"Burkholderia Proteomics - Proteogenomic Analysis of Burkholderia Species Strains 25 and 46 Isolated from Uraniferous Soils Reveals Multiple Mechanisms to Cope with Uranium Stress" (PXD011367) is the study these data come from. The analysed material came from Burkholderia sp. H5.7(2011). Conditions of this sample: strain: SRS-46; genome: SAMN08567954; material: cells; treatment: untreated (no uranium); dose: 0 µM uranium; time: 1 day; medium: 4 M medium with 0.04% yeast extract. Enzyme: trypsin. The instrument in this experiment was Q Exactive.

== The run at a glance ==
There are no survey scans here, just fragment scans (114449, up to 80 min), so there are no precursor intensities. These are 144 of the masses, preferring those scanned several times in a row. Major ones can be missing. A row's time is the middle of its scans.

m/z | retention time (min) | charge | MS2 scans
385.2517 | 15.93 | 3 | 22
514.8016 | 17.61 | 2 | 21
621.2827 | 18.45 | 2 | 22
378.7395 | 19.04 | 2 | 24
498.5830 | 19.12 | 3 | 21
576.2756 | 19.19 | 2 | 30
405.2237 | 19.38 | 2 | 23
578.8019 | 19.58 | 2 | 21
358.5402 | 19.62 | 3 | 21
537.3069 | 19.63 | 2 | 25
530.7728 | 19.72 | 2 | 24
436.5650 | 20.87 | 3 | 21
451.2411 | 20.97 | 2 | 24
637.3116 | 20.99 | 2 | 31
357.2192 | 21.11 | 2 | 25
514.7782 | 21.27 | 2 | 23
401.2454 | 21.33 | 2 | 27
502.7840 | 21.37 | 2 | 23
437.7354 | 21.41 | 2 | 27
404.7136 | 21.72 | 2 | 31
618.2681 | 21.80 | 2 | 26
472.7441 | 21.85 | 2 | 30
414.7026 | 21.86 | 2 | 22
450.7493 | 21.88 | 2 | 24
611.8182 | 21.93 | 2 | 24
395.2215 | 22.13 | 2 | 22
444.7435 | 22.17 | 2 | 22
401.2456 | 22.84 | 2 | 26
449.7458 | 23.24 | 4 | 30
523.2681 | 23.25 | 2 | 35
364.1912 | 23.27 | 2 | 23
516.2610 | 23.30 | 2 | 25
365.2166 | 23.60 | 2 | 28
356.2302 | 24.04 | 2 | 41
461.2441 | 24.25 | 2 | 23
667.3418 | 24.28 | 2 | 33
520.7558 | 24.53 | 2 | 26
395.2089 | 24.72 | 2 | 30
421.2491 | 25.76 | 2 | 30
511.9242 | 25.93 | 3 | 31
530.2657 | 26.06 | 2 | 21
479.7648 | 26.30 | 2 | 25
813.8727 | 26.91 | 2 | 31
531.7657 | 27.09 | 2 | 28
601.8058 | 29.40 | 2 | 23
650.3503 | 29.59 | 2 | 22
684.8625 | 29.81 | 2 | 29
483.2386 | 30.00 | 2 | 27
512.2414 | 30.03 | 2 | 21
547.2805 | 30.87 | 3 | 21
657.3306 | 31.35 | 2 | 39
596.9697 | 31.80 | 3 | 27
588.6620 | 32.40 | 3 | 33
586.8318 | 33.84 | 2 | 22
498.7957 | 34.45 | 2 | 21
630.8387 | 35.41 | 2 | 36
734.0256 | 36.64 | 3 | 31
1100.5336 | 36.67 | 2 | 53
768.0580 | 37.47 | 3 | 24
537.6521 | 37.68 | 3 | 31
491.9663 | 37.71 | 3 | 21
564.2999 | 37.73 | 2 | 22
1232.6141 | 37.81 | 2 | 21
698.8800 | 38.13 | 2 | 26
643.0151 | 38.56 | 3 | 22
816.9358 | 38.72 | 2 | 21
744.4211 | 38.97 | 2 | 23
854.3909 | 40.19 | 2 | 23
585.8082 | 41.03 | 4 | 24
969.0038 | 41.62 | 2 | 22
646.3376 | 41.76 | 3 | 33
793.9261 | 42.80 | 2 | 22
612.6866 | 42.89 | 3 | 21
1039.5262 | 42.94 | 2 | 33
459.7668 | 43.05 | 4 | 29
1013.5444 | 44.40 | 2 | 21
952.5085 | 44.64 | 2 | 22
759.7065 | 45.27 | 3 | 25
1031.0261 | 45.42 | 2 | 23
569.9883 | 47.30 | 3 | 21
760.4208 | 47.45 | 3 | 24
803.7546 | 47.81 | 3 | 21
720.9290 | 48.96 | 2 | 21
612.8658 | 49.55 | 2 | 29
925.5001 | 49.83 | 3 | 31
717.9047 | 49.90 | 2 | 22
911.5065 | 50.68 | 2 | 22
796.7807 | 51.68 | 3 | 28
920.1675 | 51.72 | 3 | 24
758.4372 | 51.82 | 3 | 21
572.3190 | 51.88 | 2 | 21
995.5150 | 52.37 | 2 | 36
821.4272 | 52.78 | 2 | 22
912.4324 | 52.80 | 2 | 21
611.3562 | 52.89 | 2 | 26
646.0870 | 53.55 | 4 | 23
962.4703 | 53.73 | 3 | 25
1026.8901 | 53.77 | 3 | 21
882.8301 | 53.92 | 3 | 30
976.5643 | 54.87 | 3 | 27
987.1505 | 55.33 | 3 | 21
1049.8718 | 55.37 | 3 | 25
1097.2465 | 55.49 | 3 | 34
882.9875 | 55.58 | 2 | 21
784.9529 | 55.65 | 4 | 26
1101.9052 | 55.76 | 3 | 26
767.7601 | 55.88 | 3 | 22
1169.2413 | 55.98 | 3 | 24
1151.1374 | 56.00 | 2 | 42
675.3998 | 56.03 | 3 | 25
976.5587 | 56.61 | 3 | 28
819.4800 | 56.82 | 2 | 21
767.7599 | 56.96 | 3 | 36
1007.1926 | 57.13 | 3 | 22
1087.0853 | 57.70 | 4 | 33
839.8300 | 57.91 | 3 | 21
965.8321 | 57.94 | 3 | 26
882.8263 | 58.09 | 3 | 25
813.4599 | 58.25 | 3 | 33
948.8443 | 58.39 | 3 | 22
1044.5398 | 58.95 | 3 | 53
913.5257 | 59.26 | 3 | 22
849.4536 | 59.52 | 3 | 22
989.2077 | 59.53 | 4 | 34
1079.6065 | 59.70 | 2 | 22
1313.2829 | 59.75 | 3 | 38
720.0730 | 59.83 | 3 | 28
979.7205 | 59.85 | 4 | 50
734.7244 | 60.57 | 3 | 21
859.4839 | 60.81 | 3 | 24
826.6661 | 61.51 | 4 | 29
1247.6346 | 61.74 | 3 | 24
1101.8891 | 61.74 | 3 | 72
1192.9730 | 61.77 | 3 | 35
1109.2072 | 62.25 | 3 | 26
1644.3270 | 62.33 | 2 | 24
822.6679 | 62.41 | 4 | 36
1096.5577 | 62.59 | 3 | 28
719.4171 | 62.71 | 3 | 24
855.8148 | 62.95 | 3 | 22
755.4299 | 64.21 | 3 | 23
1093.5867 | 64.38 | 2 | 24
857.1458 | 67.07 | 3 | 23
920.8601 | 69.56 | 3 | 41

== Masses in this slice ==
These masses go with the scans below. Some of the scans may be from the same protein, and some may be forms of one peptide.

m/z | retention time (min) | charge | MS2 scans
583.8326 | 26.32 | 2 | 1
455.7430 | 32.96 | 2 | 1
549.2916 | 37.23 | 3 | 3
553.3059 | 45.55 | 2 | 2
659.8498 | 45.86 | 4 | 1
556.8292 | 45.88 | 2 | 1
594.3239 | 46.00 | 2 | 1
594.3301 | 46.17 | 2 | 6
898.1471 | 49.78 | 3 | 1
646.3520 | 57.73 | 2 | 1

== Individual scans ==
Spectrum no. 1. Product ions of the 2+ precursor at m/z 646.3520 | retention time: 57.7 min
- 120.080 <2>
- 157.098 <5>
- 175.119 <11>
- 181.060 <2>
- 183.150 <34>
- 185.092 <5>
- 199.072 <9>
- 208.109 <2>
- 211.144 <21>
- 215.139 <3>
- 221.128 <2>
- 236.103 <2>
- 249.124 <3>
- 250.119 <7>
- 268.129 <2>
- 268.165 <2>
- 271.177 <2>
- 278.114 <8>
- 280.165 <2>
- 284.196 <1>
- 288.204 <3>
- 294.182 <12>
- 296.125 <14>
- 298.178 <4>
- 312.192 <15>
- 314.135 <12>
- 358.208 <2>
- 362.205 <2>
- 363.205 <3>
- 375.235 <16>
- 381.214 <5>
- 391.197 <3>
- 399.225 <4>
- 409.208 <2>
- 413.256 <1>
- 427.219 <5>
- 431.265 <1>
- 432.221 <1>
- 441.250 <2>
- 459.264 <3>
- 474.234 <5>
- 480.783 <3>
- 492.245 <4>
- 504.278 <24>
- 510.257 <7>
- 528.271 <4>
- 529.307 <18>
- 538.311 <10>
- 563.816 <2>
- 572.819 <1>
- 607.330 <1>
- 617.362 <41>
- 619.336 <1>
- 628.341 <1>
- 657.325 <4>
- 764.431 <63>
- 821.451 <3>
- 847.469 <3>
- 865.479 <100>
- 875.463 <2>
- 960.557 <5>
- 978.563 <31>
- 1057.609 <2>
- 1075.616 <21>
Explained peaks: 120.080: Imm-F; 157.098: int SP-CO; 175.119: y1; 183.150: int PL-CO; 185.092: int SP; 199.072: b2-H2O; 211.144: int PL; 215.139: int LT; 221.128: int TF-CO; 249.124: int TF; 271.177: y2-NH3; 280.165: int SPL-H2O; 288.204: y2; 294.182: int PLT-H2O; 296.125: b3-H2O; 298.178: int SPL; 312.192: int PLT; 314.135: b3; 358.208: y3-NH3; 362.205: int LTF; 375.235: y3; 399.225: a4; 409.208: b4-H2O; 427.219: b4; 459.264: int PLTF; 480.783: y8-H2O++; 504.278: y4; 510.257: b5-H2O; 528.271: b5; 529.307: y9-H2O++; 538.311: y9++; 572.819: y10-H2O++; 617.362: y5; 657.325: b6-H2O; 764.431: y6; 847.469: y7-H2O; 865.479: y7; 960.557: y8-H2O; 978.563: y8; 1057.609: y9-H2O; 1075.616: y9
Proposed peptide: (ac)-SSPLTFIESLR
Reliability: 99%
Runners-up: none found

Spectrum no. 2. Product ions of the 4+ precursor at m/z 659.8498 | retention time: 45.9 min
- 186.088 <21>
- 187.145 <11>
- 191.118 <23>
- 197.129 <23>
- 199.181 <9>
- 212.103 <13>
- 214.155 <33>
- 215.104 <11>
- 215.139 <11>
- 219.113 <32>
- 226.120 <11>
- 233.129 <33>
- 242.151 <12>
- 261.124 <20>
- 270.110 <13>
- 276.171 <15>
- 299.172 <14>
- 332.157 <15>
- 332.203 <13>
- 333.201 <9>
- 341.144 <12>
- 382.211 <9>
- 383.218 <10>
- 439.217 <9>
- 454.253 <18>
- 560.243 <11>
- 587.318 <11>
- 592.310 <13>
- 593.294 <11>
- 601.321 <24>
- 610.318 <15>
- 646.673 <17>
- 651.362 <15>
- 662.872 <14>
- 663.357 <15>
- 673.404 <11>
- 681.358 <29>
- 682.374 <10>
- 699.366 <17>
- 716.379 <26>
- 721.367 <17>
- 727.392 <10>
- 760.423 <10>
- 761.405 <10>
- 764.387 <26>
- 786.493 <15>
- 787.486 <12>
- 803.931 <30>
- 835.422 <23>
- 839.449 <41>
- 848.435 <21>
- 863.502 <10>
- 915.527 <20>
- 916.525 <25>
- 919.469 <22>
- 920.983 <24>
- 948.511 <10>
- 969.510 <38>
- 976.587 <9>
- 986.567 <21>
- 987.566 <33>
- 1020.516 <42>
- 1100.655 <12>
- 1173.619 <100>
Explained peaks: 214.155: a2; 215.104: int VD; 219.113: y4-NH3++; 226.120: int PQ; 233.129: int PY-CO; 242.151: b2; 261.124: int PY; 276.171: int FK; 383.218: y3; 439.217: b4-NH3; 454.253: y4; 587.318: y10++; 601.321: y5; 610.318: b6-H2O; 646.673: y17+++; 651.362: y11++; 681.358: b7-H2O; 699.366: b7; 716.379: y12-NH3++; 760.423: y13++; 764.387: y6; 803.931: y14++; 835.422: y7; 839.449: y15++; 920.983: y16++; 948.511: y8; 969.510: y17++; 1173.619: y10
Proposed peptide: QIVDATAPYASAFKPQIAYFAAHR
Reliability: 99%
Runners-up: none found

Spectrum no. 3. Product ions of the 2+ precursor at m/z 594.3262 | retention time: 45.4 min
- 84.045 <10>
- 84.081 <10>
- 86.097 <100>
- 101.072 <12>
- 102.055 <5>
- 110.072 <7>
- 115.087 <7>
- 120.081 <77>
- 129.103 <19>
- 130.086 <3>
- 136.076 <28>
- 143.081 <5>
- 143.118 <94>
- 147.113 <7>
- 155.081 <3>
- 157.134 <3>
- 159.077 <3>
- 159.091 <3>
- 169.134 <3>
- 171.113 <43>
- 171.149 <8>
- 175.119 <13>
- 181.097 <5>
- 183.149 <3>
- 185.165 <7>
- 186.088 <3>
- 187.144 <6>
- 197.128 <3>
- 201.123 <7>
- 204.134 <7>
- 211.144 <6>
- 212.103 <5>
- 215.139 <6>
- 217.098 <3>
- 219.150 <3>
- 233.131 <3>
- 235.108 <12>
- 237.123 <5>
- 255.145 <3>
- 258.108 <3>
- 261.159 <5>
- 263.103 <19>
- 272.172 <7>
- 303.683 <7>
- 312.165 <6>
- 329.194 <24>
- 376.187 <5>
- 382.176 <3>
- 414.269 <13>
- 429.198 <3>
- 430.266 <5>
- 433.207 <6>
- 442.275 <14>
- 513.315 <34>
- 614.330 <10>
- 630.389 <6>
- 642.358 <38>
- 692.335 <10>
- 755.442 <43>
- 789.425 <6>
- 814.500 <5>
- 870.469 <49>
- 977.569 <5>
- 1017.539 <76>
Explained peaks: 84.045: Imm-E-H2O; 86.097: Imm-L/I; 102.055: Imm-E; 120.081: Imm-F; 143.118: a2; 155.081: int GP; 171.113: b2; 175.119: y1; 235.108: int FD-CO; 255.145: y2-NH3; 263.103: int FD; 272.172: y2; 312.165: y3-NH3; 329.194: y3; 376.187: int FDL; 429.198: int DLEA; 433.207: b4; 442.275: y4; 513.315: y5; 642.358: y6; 755.442: y7; 870.469: y8; 1017.539: y9
Proposed peptide: AVFDLEALGPR
Reliability: 99%
Runners-up: none found

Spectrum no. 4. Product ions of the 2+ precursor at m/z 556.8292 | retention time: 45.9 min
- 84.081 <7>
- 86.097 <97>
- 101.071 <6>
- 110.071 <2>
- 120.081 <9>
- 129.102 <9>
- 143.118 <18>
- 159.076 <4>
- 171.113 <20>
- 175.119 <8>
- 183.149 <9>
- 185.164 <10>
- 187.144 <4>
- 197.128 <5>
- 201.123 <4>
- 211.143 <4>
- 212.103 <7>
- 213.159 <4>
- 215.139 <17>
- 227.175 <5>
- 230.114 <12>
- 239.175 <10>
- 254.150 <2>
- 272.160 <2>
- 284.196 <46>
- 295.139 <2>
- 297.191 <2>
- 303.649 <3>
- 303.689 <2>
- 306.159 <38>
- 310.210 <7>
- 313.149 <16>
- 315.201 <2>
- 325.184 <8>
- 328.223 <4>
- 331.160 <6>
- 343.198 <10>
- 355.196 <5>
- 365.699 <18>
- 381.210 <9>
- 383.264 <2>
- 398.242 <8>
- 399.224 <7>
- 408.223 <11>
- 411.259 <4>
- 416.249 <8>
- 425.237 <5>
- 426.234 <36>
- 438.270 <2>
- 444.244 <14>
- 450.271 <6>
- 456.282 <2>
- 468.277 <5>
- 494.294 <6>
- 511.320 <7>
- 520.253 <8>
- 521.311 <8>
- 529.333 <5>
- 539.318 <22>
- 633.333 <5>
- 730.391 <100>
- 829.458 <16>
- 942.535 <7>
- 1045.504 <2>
Explained peaks: 86.097: Imm-L/I; 143.118: a2; 171.113: b2; 175.119: y1; 183.149: int PI-CO; 185.164: int IV-CO; 197.128: int VP; 211.143: int PI; 213.159: int IV; 227.175: int II; 284.196: b3; 306.159: y2; 310.210: int IVP; 365.699: y6++; 383.264: b4; 425.237: int PIVD; 520.253: y4; 633.333: y5; 730.391: y6; 829.458: y7; 942.535: y8
Proposed peptide: GIIVPIVDMR
Reliability: 99%
Runners-up: none found

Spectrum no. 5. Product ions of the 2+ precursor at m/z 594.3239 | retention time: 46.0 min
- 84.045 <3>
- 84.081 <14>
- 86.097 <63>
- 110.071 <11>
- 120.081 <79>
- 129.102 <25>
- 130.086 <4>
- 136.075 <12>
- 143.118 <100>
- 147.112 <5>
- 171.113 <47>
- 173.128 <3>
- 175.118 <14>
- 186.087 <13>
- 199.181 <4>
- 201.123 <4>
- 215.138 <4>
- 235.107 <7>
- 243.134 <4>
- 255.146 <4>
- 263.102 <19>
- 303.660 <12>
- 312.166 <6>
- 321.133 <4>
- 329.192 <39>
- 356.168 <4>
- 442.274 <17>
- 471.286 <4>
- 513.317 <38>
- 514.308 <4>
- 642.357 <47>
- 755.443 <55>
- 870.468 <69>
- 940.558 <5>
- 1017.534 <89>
Same precursor as scan 3. The peaks in common include that scan's y1, y3, y4, y5, y6, y7, y8 and y9.
Explained peaks: 84.045: Imm-E-H2O; 86.097: Imm-L/I; 120.081: Imm-F; 143.118: a2; 171.113: b2; 175.118: y1; 215.138: int LE-CO; 235.107: int FD-CO; 243.134: int LE; 255.146: y2-NH3; 263.102: int FD; 312.166: y3-NH3; 329.192: y3; 442.274: y4; 513.317: y5; 642.357: y6; 755.443: y7; 870.468: y8; 1017.534: y9
Proposed peptide: AVFDLEALGPR
Reliability: 99%
Runners-up: none found

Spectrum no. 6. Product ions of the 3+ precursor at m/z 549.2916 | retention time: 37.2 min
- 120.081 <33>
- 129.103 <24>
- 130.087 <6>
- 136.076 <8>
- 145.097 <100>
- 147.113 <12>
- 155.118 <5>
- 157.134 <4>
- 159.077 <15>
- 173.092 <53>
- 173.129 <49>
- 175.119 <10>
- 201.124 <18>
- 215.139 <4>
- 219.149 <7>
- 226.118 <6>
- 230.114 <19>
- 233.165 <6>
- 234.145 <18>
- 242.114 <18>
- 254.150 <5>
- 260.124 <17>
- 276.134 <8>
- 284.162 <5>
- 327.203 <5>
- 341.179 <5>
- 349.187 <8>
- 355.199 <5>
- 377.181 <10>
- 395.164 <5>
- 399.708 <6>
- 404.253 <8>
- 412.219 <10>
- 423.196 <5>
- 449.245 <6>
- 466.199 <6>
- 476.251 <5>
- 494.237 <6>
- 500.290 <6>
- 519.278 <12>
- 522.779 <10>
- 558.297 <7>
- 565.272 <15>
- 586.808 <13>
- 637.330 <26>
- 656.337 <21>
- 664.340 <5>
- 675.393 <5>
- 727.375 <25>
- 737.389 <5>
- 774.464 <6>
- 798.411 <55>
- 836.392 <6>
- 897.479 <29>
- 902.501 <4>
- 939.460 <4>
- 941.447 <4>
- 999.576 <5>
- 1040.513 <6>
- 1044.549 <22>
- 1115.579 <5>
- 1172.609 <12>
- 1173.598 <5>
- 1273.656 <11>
Explained peaks: 120.081: Imm-F; 129.103: y1-H2O; 130.087: y1-NH3; 145.097: a2; 147.113: y1; 159.077: int AS; 173.092: b2; 173.129: int SI-CO; 201.124: int SI; 215.139: int IT; 230.114: int TGA; 234.145: y2; 242.114: b3-H2O; 260.124: b3; 276.134: int GAF; 355.199: b4-H2O; 377.181: int TGAF; 399.708: y8++; 404.253: y4; 423.196: int HDAV; 449.245: y9++; 519.278: y5; 522.779: y10++; 558.297: y11++; 586.808: y12++; 637.330: y13++; 656.337: y6; 727.375: y7; 737.389: y15++; 798.411: y8; 897.479: y9; 1044.549: y10; 1115.579: y11; 1172.609: y12; 1273.656: y13
Proposed peptide: TASITGAFVAAHDAVSK
Reliability: 99%
Runners-up: none found

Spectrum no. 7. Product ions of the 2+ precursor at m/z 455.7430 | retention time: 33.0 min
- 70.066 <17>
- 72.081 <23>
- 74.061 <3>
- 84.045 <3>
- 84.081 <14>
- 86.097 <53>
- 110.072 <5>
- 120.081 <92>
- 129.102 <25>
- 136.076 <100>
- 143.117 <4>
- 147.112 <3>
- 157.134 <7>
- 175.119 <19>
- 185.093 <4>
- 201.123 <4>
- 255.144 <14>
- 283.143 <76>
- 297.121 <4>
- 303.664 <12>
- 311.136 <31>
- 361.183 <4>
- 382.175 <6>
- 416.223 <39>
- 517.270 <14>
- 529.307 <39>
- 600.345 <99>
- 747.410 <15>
Explained peaks: 70.066: Imm-P; 86.097: Imm-L/I; 120.081: Imm-F; 136.076: Imm-Y; 175.119: y1; 185.093: int SP; 255.144: y2-NH3; 283.143: a2; 311.136: b2; 382.175: b3; 416.223: y4; 529.307: y5; 600.345: y6; 747.410: y7
Proposed peptide: YFAIGSPR
Reliability: 99%
Runners-up: none found

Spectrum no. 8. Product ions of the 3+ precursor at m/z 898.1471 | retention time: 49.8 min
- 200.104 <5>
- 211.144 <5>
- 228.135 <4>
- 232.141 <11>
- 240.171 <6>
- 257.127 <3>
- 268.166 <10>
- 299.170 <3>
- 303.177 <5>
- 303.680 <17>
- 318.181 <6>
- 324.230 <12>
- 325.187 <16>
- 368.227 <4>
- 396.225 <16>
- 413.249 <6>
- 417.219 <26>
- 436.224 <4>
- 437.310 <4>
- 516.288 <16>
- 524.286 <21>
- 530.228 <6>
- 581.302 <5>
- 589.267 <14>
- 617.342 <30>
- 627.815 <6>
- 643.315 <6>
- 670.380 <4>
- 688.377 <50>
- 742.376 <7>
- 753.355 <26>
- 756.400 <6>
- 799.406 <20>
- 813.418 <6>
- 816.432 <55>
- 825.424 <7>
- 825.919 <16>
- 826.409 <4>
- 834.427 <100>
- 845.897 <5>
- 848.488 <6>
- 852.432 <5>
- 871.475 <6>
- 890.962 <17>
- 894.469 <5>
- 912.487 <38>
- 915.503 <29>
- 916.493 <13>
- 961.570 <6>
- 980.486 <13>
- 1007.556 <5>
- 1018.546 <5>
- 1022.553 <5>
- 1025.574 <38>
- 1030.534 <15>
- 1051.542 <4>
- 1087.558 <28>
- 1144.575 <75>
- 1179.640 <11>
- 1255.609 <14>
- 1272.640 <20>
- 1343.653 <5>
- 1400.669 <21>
Explained peaks: 200.104: int AQ; 211.144: int PL; 228.135: int VQ; 232.141: y2; 257.127: int GAQ; 268.166: int IPG; 299.170: int VQA; 303.177: y3; 324.230: int PLL; 325.187: int PGIG; 396.225: int PGIGA; 417.219: y4; 437.310: int PLLI; 516.288: y5; 524.286: int PGIGAQ; 589.267: b6; 617.342: y6; 627.815: y13-H2O++; 688.377: y7; 799.406: b8; 816.432: y8; 825.424: y18-H2O++; 825.919: y18-NH3++; 834.427: y18++; 848.488: b9-CH4SO; 890.962: y19++; 894.469: b9-H2O; 912.487: b9; 915.503: y9; 961.570: b10-CH4SO; 1007.556: b10-H2O; 1025.574: b10; 1030.534: y10; 1087.558: y11; 1144.575: y12; 1179.640: b12; 1255.609: y13-NH3; 1272.640: y13; 1343.653: y14; 1400.669: y15
Proposed peptide: GIVGDM(ox)PLLIPGIGAQGGDVQATVNAGR
Reliability: 99%
Runners-up: none found

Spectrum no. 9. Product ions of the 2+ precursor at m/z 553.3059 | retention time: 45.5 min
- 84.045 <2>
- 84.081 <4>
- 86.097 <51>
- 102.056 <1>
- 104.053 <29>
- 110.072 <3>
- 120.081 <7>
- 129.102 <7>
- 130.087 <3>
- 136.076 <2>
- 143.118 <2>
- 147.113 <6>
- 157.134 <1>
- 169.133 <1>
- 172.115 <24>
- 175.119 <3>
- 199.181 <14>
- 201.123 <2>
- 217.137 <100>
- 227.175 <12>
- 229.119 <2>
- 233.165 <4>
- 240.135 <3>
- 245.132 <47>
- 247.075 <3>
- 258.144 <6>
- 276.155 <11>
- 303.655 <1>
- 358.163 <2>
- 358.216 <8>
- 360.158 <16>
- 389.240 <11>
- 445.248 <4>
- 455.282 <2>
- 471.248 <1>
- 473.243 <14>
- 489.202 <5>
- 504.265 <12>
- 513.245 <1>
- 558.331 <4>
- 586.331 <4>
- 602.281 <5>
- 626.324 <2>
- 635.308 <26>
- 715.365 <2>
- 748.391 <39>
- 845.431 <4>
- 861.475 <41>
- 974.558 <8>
Explained peaks: 84.045: Imm-E-H2O; 84.081: Imm-K-NH3; 86.097: Imm-L/I; 102.056: Imm-E; 104.053: Imm-M; 129.102: y1-H2O; 130.087: y1-NH3; 147.113: y1; 199.181: int LI-CO; 201.123: int DI-CO; 217.137: a2; 227.175: int LI; 229.119: int DI; 245.132: b2; 247.075: int MD; 258.144: y2-H2O; 276.155: y2; 358.163: int DIE; 358.216: b3; 360.158: int LMD; 389.240: y3; 473.243: int ILMD; 489.202: int MDIE; 504.265: y4; 635.308: y5; 748.391: y6; 861.475: y7; 974.558: y8
Proposed peptide: MLILMDIEK
Reliability: 99%
Runners-up: none found

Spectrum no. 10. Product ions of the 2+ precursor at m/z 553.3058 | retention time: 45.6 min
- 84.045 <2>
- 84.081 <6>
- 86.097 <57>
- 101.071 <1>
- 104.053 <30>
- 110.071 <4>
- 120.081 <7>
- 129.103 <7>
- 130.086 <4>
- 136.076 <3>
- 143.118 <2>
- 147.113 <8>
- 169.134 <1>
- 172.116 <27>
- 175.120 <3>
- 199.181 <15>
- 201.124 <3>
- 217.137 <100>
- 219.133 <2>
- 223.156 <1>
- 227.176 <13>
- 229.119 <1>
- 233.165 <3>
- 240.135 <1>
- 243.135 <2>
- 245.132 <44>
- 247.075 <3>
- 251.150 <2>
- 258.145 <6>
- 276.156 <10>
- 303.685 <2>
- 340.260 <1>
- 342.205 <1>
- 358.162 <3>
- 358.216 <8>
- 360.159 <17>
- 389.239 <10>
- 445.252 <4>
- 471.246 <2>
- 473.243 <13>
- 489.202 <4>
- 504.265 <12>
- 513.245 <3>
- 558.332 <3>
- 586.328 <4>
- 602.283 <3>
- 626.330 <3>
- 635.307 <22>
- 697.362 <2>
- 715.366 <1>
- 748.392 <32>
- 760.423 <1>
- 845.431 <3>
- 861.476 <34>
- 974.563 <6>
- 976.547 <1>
Same precursor as scan 9 and at about the same time. Shared peaks include scan 9's y1, y2, y3, y4, y5, y6, y7 and y8.
Explained peaks: 84.045: Imm-E-H2O; 84.081: Imm-K-NH3; 86.097: Imm-L/I; 104.053: Imm-M; 129.103: y1-H2O; 130.086: y1-NH3; 147.113: y1; 199.181: int LI-CO; 201.124: int DI-CO; 217.137: a2; 227.176: int LI; 229.119: int DI; 243.135: int IE; 245.132: b2; 247.075: int MD; 258.145: y2-H2O; 276.156: y2; 340.260: int LIL; 358.162: int DIE; 358.216: b3; 360.159: int LMD; 389.239: y3; 473.243: int ILMD; 489.202: int MDIE; 504.265: y4; 635.307: y5; 748.392: y6; 861.476: y7; 974.563: y8
Proposed peptide: MLILMDIEK
Reliability: 99%
Runners-up: none found

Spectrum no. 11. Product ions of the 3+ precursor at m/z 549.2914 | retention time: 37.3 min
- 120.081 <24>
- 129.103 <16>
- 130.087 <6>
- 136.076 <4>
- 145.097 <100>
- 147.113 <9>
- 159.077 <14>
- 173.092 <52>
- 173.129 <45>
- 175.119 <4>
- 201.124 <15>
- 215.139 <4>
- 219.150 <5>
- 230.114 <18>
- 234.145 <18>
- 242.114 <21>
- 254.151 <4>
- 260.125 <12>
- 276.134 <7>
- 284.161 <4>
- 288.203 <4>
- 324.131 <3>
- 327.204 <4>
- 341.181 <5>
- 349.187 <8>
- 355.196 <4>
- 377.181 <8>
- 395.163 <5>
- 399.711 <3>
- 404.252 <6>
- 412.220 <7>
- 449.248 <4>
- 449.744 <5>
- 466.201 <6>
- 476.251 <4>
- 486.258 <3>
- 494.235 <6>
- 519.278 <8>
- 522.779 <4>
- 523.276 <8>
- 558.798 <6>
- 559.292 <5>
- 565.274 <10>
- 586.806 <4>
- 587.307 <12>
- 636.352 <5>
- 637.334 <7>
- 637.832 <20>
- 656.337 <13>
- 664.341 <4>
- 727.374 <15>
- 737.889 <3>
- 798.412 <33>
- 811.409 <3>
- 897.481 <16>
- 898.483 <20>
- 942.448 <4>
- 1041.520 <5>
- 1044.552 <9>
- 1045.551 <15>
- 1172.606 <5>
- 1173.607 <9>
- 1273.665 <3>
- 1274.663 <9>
The same precursor as scan 6 and at about the same time. Shared peaks include that scan's y9, y9++, y10, y10++, y12, y12++, y13 and y13++.
Explained peaks: 120.081: Imm-F; 129.103: y1-H2O; 130.087: y1-NH3; 145.097: a2; 147.113: y1; 159.077: int AS; 173.092: b2; 173.129: int SI-CO; 201.124: int SI; 215.139: int IT; 230.114: int TGA; 234.145: y2; 242.114: b3-H2O; 260.125: b3; 276.134: int GAF; 324.131: int AHD; 355.196: b4-H2O; 377.181: int TGAF; 399.711: y8++; 404.252: y4; 449.248: y9++; 519.278: y5; 522.779: y10++; 586.806: y12++; 637.334: y13++; 656.337: y6; 727.374: y7; 798.412: y8; 897.481: y9; 1044.552: y10; 1172.606: y12; 1273.665: y13
Proposed peptide: TASITGAFVAAHDAVSK
Reliability: 99%
Runners-up: none found

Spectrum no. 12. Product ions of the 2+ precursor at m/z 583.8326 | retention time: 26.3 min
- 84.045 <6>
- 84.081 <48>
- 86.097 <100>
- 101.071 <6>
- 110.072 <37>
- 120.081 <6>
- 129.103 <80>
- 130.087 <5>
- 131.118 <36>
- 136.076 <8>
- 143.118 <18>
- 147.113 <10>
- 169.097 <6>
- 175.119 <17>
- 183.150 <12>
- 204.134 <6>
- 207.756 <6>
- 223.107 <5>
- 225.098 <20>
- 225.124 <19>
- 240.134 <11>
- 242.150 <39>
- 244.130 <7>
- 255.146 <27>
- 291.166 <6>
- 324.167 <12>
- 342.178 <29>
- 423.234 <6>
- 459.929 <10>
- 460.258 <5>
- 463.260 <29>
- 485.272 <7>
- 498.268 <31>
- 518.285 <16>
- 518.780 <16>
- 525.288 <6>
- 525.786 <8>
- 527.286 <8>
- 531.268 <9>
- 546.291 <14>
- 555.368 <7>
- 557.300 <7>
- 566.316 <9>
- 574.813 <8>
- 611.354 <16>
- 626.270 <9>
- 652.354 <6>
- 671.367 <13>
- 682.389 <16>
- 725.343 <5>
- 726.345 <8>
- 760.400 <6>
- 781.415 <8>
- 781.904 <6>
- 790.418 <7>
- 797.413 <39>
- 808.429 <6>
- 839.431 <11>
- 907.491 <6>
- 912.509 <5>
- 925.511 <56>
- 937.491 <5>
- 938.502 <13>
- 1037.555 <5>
Explained peaks: 84.045: Imm-Q-NH3; 84.081: Imm-K-NH3; 86.097: Imm-L/I; 101.071: Imm-Q; 110.072: Imm-H; 225.098: int SH; 225.124: b2-NH3; 242.150: b2; 244.130: int KD; 255.146: y2; 324.167: y3-H2O; 342.178: y3; 423.234: y4-H2O; 463.260: y9++; 485.272: b4; 498.268: y5; 518.285: y10-H2O++; 518.780: y10-NH3++; 525.288: b10++; 527.286: y10++; 611.354: y6; 682.389: y7; 797.413: y8; 912.509: b9; 925.511: y9
Proposed peptide: LQKDALGVSHV
Reliability: 99%
Runners-up: none found

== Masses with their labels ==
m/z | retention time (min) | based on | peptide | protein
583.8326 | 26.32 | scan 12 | LQKDALGVSHV | rph
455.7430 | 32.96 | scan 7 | YFAIGSPR | Rhs element Vgr protein (A0AB73FXL3)
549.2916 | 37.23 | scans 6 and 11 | TASITGAFVAAHDAVSK | rph
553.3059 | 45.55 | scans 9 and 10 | MLILMDIEK | Chemotaxis protein CheW (A0A2S8IIS0)
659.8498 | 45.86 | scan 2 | QIVDATAPYASAFKPQIAYFAAHR | a variant or close relative of pyrF
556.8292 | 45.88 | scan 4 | GIIVPIVDMR | Chemotaxis protein CheW (A0A2S8IIS0)
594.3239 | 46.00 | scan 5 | AVFDLEALGPR | rph
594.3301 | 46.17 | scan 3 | AVFDLEALGPR | rph
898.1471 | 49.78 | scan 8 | GIVGDM(ox)PLLIPGIGAQGGDVQATVNAGR | pyrF
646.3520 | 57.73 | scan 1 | (ac)-SSPLTFIESLR | pyrF

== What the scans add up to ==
- Scans 1, 2 and 8: 3 peptides of Orotidine 5'-phosphate decarboxylase (pyrF, A0AA88Z496, Burkholderia cepacia) or of its close relatives.
- Scans 3, 5, 6, 11 and 12: 3 peptides of Ribonuclease PH (rph, A0ABD6QA05, Burkholderia ubonensis). These scans cover residues 105-115, 132-148 and 236-246 of its 246 residues.
- Scans 4, 9 and 10: 2 peptides of Chemotaxis protein CheW (C5615_25445, A0A2S8IIS0, Burkholderia cepacia). These scans cover residues 73-82 and 151-159 of its 174 residues.